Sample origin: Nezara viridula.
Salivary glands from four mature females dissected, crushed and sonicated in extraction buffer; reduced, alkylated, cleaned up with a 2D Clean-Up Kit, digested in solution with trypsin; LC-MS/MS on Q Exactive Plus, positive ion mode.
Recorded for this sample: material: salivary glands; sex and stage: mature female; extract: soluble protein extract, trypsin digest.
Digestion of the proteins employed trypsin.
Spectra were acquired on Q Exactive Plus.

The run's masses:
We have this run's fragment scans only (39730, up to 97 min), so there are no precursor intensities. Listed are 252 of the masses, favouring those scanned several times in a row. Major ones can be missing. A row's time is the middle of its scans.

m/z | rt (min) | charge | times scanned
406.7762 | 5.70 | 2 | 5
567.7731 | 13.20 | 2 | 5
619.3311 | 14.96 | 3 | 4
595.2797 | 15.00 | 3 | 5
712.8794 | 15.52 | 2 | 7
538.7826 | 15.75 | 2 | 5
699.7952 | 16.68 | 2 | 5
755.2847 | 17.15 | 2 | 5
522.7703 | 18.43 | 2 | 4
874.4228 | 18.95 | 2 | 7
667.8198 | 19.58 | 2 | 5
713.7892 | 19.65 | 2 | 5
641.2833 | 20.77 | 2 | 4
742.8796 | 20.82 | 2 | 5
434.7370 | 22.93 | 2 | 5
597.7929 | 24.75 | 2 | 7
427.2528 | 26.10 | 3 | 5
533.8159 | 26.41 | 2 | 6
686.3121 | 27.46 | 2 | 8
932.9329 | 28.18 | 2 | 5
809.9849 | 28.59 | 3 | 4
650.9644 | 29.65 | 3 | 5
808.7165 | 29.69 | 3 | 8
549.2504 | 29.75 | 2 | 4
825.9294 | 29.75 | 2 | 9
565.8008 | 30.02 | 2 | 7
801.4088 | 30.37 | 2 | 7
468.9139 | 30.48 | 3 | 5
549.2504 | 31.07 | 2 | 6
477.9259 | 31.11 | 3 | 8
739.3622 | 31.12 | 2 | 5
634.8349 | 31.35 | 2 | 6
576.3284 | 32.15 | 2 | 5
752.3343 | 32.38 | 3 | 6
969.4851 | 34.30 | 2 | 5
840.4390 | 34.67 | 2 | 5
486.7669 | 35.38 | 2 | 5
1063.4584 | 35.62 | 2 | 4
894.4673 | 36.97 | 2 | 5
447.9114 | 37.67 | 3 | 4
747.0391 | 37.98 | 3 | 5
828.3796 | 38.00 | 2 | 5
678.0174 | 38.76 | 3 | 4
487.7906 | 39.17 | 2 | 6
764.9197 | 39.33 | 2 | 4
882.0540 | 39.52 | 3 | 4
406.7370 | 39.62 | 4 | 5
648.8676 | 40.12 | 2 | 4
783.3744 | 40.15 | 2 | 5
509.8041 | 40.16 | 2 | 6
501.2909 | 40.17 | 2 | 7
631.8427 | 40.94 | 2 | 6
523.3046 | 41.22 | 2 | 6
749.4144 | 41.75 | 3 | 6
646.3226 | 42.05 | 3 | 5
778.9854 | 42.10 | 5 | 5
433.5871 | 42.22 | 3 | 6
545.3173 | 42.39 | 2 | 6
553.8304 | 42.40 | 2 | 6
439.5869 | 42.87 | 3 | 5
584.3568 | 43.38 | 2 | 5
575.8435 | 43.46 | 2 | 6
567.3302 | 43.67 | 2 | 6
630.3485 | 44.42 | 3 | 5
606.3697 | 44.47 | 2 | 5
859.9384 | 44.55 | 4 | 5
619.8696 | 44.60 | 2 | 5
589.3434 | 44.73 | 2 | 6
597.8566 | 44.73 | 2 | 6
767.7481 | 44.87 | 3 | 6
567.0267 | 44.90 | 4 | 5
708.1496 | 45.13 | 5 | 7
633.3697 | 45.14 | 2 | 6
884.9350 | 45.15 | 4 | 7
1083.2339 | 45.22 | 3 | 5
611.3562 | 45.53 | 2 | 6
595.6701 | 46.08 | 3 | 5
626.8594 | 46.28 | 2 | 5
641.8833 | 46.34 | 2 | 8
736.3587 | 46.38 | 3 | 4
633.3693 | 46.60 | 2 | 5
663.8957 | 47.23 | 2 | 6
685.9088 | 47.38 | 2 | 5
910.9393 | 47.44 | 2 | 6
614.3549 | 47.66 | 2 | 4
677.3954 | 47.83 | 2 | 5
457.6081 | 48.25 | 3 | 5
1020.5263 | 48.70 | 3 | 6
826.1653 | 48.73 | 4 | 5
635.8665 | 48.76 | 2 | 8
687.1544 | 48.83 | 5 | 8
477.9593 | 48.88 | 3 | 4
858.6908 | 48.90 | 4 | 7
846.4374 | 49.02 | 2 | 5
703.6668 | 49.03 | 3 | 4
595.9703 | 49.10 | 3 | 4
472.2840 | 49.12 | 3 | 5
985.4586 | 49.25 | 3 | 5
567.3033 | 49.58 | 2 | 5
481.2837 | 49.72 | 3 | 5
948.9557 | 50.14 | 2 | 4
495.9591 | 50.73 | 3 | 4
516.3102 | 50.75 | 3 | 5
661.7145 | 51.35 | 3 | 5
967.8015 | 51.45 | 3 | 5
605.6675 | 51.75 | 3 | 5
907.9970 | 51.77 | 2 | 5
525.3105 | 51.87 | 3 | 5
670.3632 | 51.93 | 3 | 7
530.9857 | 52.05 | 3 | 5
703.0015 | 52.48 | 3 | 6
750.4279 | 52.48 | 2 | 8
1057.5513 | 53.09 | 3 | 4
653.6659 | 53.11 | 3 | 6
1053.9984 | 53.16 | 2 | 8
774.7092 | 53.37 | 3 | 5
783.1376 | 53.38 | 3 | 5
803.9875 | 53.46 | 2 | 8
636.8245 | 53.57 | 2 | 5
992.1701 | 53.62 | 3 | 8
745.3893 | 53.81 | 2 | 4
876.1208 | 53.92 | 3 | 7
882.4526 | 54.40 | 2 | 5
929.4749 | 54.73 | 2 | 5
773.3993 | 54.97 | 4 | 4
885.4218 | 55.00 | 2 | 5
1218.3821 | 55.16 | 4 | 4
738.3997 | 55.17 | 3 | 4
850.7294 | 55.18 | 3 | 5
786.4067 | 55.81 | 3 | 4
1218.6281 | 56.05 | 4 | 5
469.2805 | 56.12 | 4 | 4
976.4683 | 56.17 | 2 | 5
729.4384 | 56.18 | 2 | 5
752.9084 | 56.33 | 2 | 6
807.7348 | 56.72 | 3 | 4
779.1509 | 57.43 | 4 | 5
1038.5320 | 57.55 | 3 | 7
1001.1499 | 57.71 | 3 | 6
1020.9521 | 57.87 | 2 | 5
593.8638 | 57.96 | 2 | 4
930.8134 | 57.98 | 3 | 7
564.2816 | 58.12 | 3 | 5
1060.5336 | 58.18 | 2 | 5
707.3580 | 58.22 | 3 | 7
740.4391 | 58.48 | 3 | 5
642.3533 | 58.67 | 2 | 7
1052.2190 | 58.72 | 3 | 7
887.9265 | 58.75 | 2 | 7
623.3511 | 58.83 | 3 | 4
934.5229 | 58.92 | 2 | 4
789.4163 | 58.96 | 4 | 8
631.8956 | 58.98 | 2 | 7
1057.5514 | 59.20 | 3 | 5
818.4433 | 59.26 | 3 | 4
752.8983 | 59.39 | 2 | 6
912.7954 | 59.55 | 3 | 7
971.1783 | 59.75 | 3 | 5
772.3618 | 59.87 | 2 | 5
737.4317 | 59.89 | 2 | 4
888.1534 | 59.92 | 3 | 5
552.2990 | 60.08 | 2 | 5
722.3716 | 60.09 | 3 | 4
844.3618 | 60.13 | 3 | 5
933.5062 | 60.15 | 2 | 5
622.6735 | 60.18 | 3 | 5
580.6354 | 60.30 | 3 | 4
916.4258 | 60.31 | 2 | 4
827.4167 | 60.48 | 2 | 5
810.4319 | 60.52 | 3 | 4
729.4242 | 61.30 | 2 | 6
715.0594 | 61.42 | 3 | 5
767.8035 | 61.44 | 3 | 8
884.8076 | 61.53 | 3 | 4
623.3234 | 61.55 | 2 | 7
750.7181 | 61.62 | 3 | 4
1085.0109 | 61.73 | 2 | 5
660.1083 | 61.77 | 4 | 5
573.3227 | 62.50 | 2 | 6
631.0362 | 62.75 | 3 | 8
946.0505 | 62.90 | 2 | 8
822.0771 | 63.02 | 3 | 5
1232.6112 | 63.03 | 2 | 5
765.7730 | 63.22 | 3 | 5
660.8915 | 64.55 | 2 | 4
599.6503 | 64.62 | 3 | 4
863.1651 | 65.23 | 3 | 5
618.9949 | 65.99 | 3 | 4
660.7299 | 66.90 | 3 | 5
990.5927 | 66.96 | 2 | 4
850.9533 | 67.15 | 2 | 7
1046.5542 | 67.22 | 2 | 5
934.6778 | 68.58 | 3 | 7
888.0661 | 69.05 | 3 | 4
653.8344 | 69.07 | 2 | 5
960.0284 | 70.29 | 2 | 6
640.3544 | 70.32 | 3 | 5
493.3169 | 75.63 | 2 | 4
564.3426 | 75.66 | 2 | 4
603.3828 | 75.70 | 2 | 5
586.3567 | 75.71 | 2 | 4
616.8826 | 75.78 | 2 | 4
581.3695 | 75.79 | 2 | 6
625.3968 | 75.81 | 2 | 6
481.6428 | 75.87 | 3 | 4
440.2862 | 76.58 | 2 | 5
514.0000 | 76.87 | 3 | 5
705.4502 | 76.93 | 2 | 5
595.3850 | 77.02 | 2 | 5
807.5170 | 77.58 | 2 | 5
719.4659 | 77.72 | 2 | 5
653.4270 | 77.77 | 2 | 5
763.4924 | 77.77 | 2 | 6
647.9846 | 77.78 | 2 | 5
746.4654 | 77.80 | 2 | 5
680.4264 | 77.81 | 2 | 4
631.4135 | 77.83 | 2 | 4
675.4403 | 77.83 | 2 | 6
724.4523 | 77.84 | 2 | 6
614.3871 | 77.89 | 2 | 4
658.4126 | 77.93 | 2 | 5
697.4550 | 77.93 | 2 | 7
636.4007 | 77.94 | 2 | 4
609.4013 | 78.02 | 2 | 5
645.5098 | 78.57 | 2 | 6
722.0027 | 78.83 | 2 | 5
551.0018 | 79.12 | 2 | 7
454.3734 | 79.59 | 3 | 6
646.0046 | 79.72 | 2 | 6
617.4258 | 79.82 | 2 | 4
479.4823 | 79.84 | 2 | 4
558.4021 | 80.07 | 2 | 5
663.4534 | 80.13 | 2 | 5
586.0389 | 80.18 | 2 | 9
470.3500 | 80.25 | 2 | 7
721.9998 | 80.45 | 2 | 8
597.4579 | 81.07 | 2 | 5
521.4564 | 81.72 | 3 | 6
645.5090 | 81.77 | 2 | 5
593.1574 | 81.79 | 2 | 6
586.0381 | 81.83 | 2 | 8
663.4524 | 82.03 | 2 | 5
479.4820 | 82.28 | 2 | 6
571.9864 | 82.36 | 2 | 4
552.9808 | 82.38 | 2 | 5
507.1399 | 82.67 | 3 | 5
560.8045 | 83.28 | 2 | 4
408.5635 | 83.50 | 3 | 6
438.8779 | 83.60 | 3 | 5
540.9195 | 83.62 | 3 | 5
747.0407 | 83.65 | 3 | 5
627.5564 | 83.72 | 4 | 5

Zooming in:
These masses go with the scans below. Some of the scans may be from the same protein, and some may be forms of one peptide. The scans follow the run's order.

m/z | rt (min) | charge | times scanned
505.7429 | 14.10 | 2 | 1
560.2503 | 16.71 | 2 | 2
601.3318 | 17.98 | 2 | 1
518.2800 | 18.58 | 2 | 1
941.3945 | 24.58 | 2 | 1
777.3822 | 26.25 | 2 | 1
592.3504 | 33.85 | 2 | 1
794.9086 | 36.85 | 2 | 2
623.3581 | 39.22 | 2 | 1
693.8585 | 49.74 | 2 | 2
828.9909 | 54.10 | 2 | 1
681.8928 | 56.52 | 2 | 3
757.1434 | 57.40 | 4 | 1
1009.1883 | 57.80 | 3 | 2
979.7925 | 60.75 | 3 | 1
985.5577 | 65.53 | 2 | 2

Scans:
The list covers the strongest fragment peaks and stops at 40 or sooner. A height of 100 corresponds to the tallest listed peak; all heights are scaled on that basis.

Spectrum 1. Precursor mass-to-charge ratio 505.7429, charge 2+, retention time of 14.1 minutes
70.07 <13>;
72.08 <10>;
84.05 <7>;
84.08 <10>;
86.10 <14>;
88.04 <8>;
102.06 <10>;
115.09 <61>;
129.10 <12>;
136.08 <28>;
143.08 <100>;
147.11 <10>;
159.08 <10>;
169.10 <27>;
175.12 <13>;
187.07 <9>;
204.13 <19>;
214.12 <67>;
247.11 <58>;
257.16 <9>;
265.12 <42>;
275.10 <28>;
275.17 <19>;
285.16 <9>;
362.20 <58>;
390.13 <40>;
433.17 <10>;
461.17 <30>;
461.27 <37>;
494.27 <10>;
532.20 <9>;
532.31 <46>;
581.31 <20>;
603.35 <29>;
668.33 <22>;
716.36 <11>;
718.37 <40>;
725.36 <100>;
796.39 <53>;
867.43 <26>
Matches:
1) EYDAAVSAGK, probability 99%
Peak identities: y1 147.11 | y2 204.13 | y3 275.17 | y4 362.20 | y5 461.27 | y6 532.31 | y7 603.35 | y8 718.37 | y1-18 129.10 | y3-18 257.16 | b2-18 275.10 | b3-18 390.13 | b4-18 461.17 | b5-18 532.20 | a1 102.06 | a2 265.12 | int. SA 159.08 | int. DA 187.07 | imm V 72.08 | imm E-18 84.05 | imm K-17 84.08 | imm D 88.04 | imm Y 136.08
Probable second peptide in the scan: AAAAGSSATFR/2 at m/z 505.26, with b2 143.08 | y1 175.12 | b3 214.12 | b4 285.16 | y4 494.27 | y5 581.31 | y6 668.33 | y7 725.36 | y8 796.39 | y9 867.43

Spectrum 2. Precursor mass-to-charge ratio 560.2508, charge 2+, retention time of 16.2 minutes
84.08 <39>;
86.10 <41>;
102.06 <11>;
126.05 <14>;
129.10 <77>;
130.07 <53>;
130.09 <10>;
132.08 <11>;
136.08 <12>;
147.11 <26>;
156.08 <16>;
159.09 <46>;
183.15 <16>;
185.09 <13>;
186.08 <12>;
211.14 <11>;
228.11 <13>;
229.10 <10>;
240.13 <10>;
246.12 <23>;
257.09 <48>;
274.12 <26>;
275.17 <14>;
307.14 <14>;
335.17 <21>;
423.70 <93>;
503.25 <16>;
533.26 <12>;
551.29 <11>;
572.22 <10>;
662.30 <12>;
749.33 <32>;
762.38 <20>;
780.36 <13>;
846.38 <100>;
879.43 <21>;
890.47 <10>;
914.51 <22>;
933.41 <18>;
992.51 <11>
Matches:
1) WSPSEEEQK, probability 99%
Peak identities: y1 147.11 | y2 275.17 | y4 533.26 | y5 662.30 | y6 749.33 | y7 846.38 | y7^2 423.70 | y8 933.41 | b2 274.12 | y1-18 129.10 | y1-17 130.09 | a2 246.12 | int. SP 185.09 | int. PSEEE 572.22 | imm K-17 84.08 | imm E 102.06 | imm W 159.09

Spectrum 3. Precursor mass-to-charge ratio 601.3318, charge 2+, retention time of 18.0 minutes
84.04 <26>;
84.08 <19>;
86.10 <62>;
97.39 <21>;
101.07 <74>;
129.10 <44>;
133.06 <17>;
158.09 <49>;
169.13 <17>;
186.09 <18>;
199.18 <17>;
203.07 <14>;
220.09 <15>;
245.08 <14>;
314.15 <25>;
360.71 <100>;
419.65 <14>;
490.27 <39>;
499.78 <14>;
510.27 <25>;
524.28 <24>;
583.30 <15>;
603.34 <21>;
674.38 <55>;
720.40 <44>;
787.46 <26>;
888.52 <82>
Matches:
1) NAQTLALSQQK, probability 99%
Peak identities: y4 490.27 | y5 603.34 | y6 674.38 | y7 787.46 | y8 888.52 | b2 186.09 | b3 314.15 | y1-18 129.10 | y9-18^2 499.78 | b5-18 510.27 | a2 158.09 | imm Q-17 84.04 | imm K-17 84.08 | imm L/I 86.10 | imm Q 101.07

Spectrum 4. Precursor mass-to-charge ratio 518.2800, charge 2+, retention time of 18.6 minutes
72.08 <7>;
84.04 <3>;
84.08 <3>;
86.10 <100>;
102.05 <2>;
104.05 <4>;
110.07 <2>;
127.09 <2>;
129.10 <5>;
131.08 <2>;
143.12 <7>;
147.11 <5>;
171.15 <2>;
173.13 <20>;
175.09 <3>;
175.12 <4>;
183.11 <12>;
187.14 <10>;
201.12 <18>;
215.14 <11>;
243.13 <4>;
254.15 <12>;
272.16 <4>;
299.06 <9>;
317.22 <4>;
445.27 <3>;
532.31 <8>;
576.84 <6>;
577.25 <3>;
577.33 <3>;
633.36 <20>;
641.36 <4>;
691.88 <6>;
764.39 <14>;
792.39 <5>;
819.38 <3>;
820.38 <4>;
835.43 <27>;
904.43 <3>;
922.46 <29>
Matches:
1) ISAMTSQGIK, probability 99%
Peak identities: y1 147.11 | y3 317.22 | y4 445.27 | y5 532.31 | y6 633.36 | y7 764.39 | y8 835.43 | y9 922.46 | b2 201.12 | b3 272.16 | y1-18 129.10 | b2-18 183.11 | b3-18 254.15 | a2 173.13 | imm Q-17 84.04 | imm K-17 84.08 | imm L/I 86.10 | imm M 104.05

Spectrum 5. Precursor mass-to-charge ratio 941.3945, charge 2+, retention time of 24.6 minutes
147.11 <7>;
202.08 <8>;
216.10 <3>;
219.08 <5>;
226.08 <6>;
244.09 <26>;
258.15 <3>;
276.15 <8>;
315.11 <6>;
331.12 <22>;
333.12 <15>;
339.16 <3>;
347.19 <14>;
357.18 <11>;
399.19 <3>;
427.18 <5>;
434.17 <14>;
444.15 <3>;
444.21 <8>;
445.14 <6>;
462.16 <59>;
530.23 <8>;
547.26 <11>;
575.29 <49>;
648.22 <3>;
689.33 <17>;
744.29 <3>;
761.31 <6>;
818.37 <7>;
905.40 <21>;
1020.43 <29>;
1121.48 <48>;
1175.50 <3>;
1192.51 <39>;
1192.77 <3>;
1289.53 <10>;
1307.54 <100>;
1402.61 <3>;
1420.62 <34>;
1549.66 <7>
Matches:
1) MSNEIDATDSENPMAEK, probability 99%
Peak identities: y1 147.11 | y2 276.15 | y3 347.19 | y5 575.29 | y6 689.33 | y7 818.37 | y8 905.40 | y9 1020.43 | y10 1121.48 | y11 1192.51 | y12 1307.54 | y13 1420.62 | y14 1549.66 | b2 219.08 | b3 333.12 | b4 462.16 | b7 761.31 | y2-18 258.15 | y12-18 1289.53 | y13-18 1402.61 | b3-18 315.11 | b4-18 444.15 | b4-17 445.14 | b7-17 744.29 | a4 434.17 | int. SN 202.08 | int. NE-28 216.10 | int. NE-18 226.08 | int. NE 244.09 | int. SNE 331.12 | int. NEI-18 339.16 | int. NEI 357.18 | int. SNEI 444.21

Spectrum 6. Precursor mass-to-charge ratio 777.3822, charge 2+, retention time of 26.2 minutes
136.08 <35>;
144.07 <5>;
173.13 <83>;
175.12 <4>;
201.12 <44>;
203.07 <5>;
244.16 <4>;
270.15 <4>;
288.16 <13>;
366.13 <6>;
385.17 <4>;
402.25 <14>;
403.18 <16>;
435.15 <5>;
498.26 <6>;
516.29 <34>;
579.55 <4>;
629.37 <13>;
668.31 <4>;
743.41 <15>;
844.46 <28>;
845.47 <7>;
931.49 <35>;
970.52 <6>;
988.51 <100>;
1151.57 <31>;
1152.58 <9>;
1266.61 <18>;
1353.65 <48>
Matches:
1) SISDYGSTNINGGLR, probability 99%
Peak identities: y1 175.12 | y4 402.25 | y5 516.29 | y6 629.37 | y7 743.41 | y8 844.46 | y9 931.49 | y10 988.51 | y12 1266.61 | y13 1353.65 | b2 201.12 | b3 288.16 | b4 403.18 | y13-18^2 668.31 | b3-18 270.15 | b4-18 385.17 | a2 173.13 | int. SD 203.07 | int. SDY 366.13 | imm Y 136.08

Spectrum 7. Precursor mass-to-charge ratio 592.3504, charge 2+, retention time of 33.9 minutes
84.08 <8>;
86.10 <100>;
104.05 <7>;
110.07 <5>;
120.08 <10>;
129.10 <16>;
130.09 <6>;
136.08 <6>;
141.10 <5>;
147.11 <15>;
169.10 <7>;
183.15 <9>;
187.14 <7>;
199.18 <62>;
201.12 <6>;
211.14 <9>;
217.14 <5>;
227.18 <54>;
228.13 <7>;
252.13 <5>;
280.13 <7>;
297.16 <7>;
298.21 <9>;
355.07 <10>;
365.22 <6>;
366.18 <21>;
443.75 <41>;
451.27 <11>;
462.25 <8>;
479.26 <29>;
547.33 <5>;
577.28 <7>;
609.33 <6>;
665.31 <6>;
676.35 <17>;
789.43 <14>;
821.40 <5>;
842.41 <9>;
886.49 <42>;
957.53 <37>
Matches:
1) IIAPLVDDTVK, probability 99%
Peak identities: y1 147.11 | y4 462.25 | y5 577.28 | y6 676.35 | y7 789.43 | y8 886.49 | y8^2 443.75 | y9 957.53 | y9^2 479.26 | b2 227.18 | b3 298.21 | y1-18 129.10 | y1-17 130.09 | a2 199.18 | int. AP-28 141.10 | int. AP 169.10 | int. PL-28 183.15 | int. TV 201.12 | int. PL 211.14 | imm K-17 84.08 | imm L/I 86.10

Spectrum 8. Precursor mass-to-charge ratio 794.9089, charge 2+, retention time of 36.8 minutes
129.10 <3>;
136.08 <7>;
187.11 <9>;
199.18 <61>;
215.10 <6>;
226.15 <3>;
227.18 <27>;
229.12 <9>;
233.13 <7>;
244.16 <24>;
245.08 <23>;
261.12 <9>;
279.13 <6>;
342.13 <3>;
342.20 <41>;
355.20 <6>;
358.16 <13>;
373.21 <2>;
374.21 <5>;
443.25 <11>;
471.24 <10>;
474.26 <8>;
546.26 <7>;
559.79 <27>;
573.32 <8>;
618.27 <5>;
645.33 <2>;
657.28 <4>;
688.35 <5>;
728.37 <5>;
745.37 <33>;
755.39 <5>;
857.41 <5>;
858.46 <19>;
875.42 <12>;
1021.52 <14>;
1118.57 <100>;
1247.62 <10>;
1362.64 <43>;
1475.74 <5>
Matches:
1) ILDEPYLGDVTEPK, probability 99%
Peak identities: y2 244.16 | y3 373.21 | y4 474.26 | y5 573.32 | y6 688.35 | y7 745.37 | y8 858.46 | y9 1021.52 | y10 1118.57 | y10^2 559.79 | y11 1247.62 | y12 1362.64 | y13 1475.74 | b2 227.18 | b3 342.20 | b4 471.24 | y1-18 129.10 | y2-18 226.15 | y3-18 355.20 | a2 199.18 | a4 443.25 | int. DV-28 187.11 | int. DV 215.10 | int. LD 229.12 | int. PY-28 233.13 | int. DE 245.08 | int. PY 261.12 | int. LDE 358.16 | int. PYL 374.21 | int. PYLGD 546.26 | int. PYLGDV 645.33 | imm Y 136.08

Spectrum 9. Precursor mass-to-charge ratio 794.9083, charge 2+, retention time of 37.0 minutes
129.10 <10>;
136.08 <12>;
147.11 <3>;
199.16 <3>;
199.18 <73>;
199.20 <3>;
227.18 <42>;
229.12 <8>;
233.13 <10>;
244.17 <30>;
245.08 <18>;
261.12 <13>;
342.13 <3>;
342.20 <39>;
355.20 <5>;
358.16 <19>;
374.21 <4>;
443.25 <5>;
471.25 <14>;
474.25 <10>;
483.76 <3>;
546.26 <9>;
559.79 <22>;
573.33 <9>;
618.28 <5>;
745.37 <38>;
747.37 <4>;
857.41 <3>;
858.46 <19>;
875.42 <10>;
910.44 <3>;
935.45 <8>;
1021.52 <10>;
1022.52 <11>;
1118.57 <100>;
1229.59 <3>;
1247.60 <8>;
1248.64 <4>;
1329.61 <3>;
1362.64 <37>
Same precursor as scan 8 and at about the same time. Recurring here: that scan's y5, y7, y8, y9, y10, y10^2, y11 and y12.
Matches:
1) ILDEPYLGDVTEPK, probability 99%
Peak identities: y1 147.11 | y2 244.17 | y4 474.25 | y5 573.33 | y7 745.37 | y8 858.46 | y9 1021.52 | y10 1118.57 | y10^2 559.79 | y11 1247.60 | y12 1362.64 | b2 227.18 | b3 342.20 | b4 471.25 | y1-18 129.10 | y3-18 355.20 | a2 199.18 | a4 443.25 | int. LD 229.12 | int. PY-28 233.13 | int. DE 245.08 | int. PY 261.12 | int. DEP 342.13 | int. LDE 358.16 | int. PYL 374.21 | int. PYLGD 546.26 | imm Y 136.08 | y9 iso1 1022.52

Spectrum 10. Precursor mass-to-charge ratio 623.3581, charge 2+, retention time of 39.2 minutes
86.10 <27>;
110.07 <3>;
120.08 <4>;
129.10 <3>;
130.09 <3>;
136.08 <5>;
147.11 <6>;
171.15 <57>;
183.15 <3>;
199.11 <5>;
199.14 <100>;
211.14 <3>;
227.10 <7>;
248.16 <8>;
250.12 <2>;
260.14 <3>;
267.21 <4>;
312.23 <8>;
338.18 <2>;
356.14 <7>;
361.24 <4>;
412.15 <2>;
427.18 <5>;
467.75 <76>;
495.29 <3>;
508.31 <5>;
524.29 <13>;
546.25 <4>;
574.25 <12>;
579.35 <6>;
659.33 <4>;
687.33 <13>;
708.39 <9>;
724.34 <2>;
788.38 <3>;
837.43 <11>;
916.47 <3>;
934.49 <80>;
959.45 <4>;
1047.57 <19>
Matches:
1) VVLPEEAFITK, probability 99%
Peak identities: y1 147.11 | y2 248.16 | y3 361.24 | y4 508.31 | y5 579.35 | y6 708.39 | y7 837.43 | y8 934.49 | y8^2 467.75 | y9 1047.57 | y9^2 524.29 | b2 199.14 | b3 312.23 | y1-18 129.10 | y1-17 130.09 | y8-18 916.47 | a2 171.15 | int. LP-28 183.15 | int. PE-28 199.11 | int. LP 211.14 | int. PE 227.10 | int. PEE 356.14 | int. PEEA 427.18 | int. PEEAF 574.25 | int. PEEAFI 687.33 | imm L/I 86.10 | imm F 120.08

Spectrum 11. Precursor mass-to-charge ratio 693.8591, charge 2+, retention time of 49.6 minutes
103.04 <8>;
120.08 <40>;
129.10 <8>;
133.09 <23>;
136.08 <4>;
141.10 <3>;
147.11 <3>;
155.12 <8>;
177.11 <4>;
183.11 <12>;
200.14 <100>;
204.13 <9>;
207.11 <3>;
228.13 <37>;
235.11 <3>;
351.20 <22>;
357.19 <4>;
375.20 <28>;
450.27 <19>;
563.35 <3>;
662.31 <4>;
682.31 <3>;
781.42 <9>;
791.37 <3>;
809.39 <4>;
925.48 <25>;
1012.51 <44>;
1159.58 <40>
Matches:
1) NLFSGSSMLVFGK, probability 99%
Peak identities: y1 147.11 | y2 204.13 | y3 351.20 | y4 450.27 | y5 563.35 | y7 781.42 | y9 925.48 | y10 1012.51 | y11 1159.58 | b2 228.13 | b3 375.20 | y1-18 129.10 | b3-18 357.19 | a2 200.14 | int. FS-28 207.11 | int. FS 235.11 | imm F 120.08

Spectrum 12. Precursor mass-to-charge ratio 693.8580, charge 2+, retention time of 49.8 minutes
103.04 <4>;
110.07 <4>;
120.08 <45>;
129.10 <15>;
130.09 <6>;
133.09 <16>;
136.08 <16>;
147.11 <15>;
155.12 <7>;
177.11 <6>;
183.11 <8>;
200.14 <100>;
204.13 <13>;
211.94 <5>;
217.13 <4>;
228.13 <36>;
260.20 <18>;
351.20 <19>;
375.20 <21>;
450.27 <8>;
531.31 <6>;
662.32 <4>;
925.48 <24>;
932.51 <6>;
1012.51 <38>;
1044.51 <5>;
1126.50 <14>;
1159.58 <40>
Same precursor as scan 11 and at about the same time. Shared peaks include that scan's b3, y1, y2, y3, y4, y9, y10 and y11.
Matches:
1) NLFSGSSMLVFGK, probability 99%
Peak identities: y1 147.11 | y2 204.13 | y3 351.20 | y4 450.27 | y9 925.48 | y10 1012.51 | y11 1159.58 | b2 228.13 | b3 375.20 | y1-18 129.10 | y1-17 130.09 | a2 200.14 | imm F 120.08

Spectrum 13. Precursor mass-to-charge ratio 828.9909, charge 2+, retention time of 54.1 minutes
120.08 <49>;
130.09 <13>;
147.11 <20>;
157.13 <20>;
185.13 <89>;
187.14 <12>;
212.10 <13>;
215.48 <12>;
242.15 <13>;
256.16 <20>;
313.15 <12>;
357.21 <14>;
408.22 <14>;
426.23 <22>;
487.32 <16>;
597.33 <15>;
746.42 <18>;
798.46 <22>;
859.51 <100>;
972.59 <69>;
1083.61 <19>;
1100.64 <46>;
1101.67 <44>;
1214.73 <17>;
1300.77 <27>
Matches:
1) LAATSLQILQMNILK, probability 99%
Peak identities: y1 147.11 | y4 487.32 | y6 746.42 | y7 859.51 | y8 972.59 | y9 1100.64 | y11 1300.77 | b2 185.13 | b3 256.16 | b4 357.21 | b8 798.46 | y1-17 130.09 | y9-17 1083.61 | b5-18 426.23 | a2 157.13 | int. LQ 242.15

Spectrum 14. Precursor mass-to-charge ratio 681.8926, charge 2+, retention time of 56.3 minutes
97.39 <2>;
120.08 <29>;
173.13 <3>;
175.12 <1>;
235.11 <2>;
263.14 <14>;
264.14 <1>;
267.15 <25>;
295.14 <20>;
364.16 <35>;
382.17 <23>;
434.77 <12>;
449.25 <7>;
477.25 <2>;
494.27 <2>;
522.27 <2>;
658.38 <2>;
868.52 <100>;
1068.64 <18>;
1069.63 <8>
Matches:
1) FFSIPIEQIIR, probability 99%
Peak identities: y1 175.12 | y5 658.38 | y7 868.52 | y7^2 434.77 | y9 1068.64 | b2 295.14 | b3 382.17 | b3-18 364.16 | b4-18 477.25 | a2 267.15 | int. FS 235.11 | imm F 120.08

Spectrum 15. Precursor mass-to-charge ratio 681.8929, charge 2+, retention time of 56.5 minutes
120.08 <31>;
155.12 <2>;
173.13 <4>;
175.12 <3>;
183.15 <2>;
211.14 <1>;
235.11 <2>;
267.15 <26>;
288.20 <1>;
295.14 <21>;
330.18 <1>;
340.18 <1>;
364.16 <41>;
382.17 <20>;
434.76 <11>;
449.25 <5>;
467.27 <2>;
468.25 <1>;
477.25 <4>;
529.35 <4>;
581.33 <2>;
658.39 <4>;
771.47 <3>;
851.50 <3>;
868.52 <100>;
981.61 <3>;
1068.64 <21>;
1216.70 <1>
Same precursor as scan 14 and at about the same time. Recurring here: that scan's b2, b3, y1, y5, y7, y7^2 and y9.
Matches:
1) FFSIPIEQIIR, probability 99%
Peak identities: y1 175.12 | y2 288.20 | y4 529.35 | y5 658.39 | y6 771.47 | y7 868.52 | y7^2 434.76 | y8 981.61 | y9 1068.64 | b2 295.14 | b3 382.17 | y7-17 851.50 | b3-18 364.16 | b4-18 477.25 | a2 267.15 | int. IP-28 183.15 | int. IP 211.14 | int. FS 235.11 | int. PIE 340.18 | int. PIEQ 468.25 | int. PIEQI 581.33 | imm F 120.08

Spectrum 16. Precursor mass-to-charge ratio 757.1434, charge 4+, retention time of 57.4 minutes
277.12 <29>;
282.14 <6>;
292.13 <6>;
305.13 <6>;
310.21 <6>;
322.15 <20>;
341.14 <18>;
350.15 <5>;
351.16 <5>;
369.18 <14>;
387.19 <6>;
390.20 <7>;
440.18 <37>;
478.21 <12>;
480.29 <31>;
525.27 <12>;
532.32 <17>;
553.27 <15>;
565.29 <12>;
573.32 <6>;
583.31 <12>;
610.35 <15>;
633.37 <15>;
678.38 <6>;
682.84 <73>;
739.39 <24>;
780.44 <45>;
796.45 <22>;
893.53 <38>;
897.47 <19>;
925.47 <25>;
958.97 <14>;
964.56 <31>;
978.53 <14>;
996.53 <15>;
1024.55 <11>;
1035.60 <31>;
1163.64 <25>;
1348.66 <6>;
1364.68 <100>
Matches:
1) EVASPVLSNVIFEYLPDQVENTTPHVK, probability 90%
Peak identities: y4 480.29 | y8 925.47 | y9 1024.55 | y12 1364.68 | y12^2 682.84 | y13^2 739.39 | y16^2 958.97 | b4 387.19 | b6 583.31 | b9 897.47 | b10 996.53 | y7-17^2 390.20 | b3-18 282.14 | b4-18 369.18 | b6-18 565.29 | b7-18 678.38 | b10-18 978.53 | int. FE 277.12 | int. PVL 310.21 | int. PDQ 341.14 | int. FEY 440.18 | int. IFEY 553.27 | int. PVLSNV 610.35

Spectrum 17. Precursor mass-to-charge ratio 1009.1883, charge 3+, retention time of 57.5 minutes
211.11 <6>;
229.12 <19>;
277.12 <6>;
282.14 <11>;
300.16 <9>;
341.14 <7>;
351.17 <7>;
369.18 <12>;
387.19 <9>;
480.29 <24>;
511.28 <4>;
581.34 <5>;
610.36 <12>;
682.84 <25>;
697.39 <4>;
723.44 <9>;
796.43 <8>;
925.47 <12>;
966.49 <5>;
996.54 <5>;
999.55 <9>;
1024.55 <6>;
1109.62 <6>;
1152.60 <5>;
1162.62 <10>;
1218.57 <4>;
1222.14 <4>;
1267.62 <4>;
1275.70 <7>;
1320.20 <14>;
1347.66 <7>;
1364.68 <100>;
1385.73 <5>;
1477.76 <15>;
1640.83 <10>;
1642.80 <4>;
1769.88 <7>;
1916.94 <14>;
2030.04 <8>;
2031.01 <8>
The same neutral mass as scan 16, in a different charge state and at about the same time. Shared peaks include that scan's b4, b10, y4, y8, y9, y12 and y12^2.
Matches:
1) EVASPVLSNVIFEYLPDQVENTTPHVK, probability 99%
Peak identities: y4 480.29 | y5 581.34 | y7 796.43 | y8 925.47 | y9 1024.55 | y10 1152.60 | y11 1267.62 | y12 1364.68 | y12^2 682.84 | y13 1477.76 | y14 1640.83 | y15 1769.88 | y16 1916.94 | y17 2030.04 | y21^2 1222.14 | y23^2 1320.20 | b2 229.12 | b3 300.16 | b4 387.19 | b10 996.54 | b11 1109.62 | b13 1385.73 | y12-17 1347.66 | b2-18 211.11 | b3-18 282.14 | b4-18 369.18 | int. FE 277.12 | int. PDQ 341.14 | int. PVLSN 511.28 | int. PVLSNV 610.36

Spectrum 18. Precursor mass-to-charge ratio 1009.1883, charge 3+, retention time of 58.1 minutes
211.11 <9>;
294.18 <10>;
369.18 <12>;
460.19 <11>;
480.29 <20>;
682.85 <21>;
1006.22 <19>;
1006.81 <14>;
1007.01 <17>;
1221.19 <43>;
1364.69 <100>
The same precursor as scan 17. Recurring here: scan 17's y4, y12 and y12^2.
Matches:
1) EVASPVLSNVIFEYLPDQVENTTPHVK, probability 60%
2) another sequence or form, probability 40%
Peak identities: y4 480.29 | y12 1364.69 | y12^2 682.85 | y17-17^2 1007.01 | b2-18 211.11 | b4-18 369.18

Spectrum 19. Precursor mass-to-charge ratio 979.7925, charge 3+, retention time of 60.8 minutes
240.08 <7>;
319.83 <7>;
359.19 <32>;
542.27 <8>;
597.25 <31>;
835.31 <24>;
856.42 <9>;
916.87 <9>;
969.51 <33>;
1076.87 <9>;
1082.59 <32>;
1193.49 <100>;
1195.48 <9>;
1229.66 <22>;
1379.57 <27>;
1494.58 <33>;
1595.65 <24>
Matches:
1) ADKPIEAMIIFLTDGEPNYEESDPDK, probability 90%
Peak identities: y3 359.19 | y10 1193.49 | y10^2 597.25 | y12 1379.57 | y13 1494.58 | y14 1595.65 | b8 856.42 | b9 969.51 | b10 1082.59 | b11 1229.66 | int. PIEAM 542.27

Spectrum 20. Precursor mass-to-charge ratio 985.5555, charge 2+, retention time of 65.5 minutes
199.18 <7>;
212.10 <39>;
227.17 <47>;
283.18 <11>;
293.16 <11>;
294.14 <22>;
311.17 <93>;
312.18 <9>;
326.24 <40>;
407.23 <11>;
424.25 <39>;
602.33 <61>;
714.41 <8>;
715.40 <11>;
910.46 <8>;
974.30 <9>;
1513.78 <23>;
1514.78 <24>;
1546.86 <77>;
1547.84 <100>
Matches:
1) NPVLPILEFNPVDLYVK, probability 60%
2) another sequence or form, probability 40%
Peak identities: y13 1546.86 | b2 212.10 | b3 311.17 | b4 424.25 | b3-18 293.16 | b3-17 294.14 | b4-17 407.23 | a3 283.18 | int. IL-28 199.18 | int. IL 227.17

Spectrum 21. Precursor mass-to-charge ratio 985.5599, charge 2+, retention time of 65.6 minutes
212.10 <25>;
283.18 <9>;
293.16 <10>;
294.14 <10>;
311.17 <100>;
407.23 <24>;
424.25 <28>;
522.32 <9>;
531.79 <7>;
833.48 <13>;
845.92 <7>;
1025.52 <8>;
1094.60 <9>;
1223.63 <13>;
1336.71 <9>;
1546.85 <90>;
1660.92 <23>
Matches:
1) NPVLPILEFNPVDLYVK, probability 90%
Peak identities: y4 522.32 | y7 833.48 | y9 1094.60 | y10 1223.63 | y11 1336.71 | y13 1546.85 | b2 212.10 | b3 311.17 | b4 424.25 | b3-18 293.16 | b3-17 294.14 | b4-17 407.23 | a3 283.18

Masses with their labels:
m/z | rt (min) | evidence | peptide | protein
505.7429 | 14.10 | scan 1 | EYDAAVSAGK | Inter-alpha-trypsin inhibitor heavy chain H4-like (A0A9P0HD59)
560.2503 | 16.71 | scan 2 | WSPSEEEQK | Inter-alpha-trypsin inhibitor heavy chain H4-like (A0A9P0HD59)
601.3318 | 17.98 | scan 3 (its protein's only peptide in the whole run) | NAQTLALSQQK | Intersectin-1 (A0A9P0MXB3) (rests on one peptide)
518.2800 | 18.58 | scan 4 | ISAMTSQGIK | Inter-alpha-trypsin inhibitor heavy chain H4-like (A0A9P0HD59)
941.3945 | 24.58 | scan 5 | MSNEIDATDSENPMAEK | Inter-alpha-trypsin inhibitor heavy chain H4-like (A0A9P0HD59)
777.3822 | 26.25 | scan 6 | SISDYGSTNINGGLR | Inter-alpha-trypsin inhibitor heavy chain H4-like (A0A9P0HD59)
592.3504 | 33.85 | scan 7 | IIAPLVDDTVK | Nucleolar protein 6 (A0A9P0H755)
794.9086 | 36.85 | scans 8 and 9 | ILDEPYLGDVTEPK | Inter-alpha-trypsin inhibitor heavy chain H4-like (A0A9P0HD59)
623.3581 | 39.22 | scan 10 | VVLPEEAFITK | Inter-alpha-trypsin inhibitor heavy chain H4-like (A0A9P0HD59)
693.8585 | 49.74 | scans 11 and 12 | NLFSGSSMLVFGK | Inter-alpha-trypsin inhibitor heavy chain H4-like (A0A9P0HD59)
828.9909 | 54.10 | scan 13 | LAATSLQILQMNILK | Nucleolar protein 6 (A0A9P0H755)
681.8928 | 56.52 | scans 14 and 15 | FFSIPIEQIIR | Inter-alpha-trypsin inhibitor heavy chain H4-like (A0A9P0HD59)
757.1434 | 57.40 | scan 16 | EVASPVLSNVIFEYLPDQVENTTPHVK | Inter-alpha-trypsin inhibitor heavy chain H4-like (A0A9P0HD59)
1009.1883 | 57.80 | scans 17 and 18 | EVASPVLSNVIFEYLPDQVENTTPHVK | Inter-alpha-trypsin inhibitor heavy chain H4-like (A0A9P0HD59)
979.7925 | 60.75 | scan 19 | ADKPIEAMIIFLTDGEPNYEESDPDK | Inter-alpha-trypsin inhibitor heavy chain H4-like (A0A9P0HD59)
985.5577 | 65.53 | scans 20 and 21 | NPVLPILEFNPVDLYVK | Nucleolar protein 6 (A0A9P0H755)

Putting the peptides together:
- Scans 1, 2, 4, 5, 6, 8, 9, 10, 11, 12, 14, 15, 16, 17 and 19: 11 peptides of Inter-alpha-trypsin inhibitor heavy chain H4-like (NEZAVI_LOCUS9453, A0A9P0HD59). These scans cover residues 65-75, 98-107, 189-205, 217-225, 331-344, 370-384, 400-425, 484-523 and 534-554 of its 769 residues. Scan 18 may belong here too.
- Scans 7, 13 and 21: 3 peptides of Nucleolar protein 6 (NEZAVI_LOCUS6725, A0A9P0H755). These scans cover residues 692-702, 964-978 and 1030-1046 of its 1131 residues. Scan 20 may belong here too.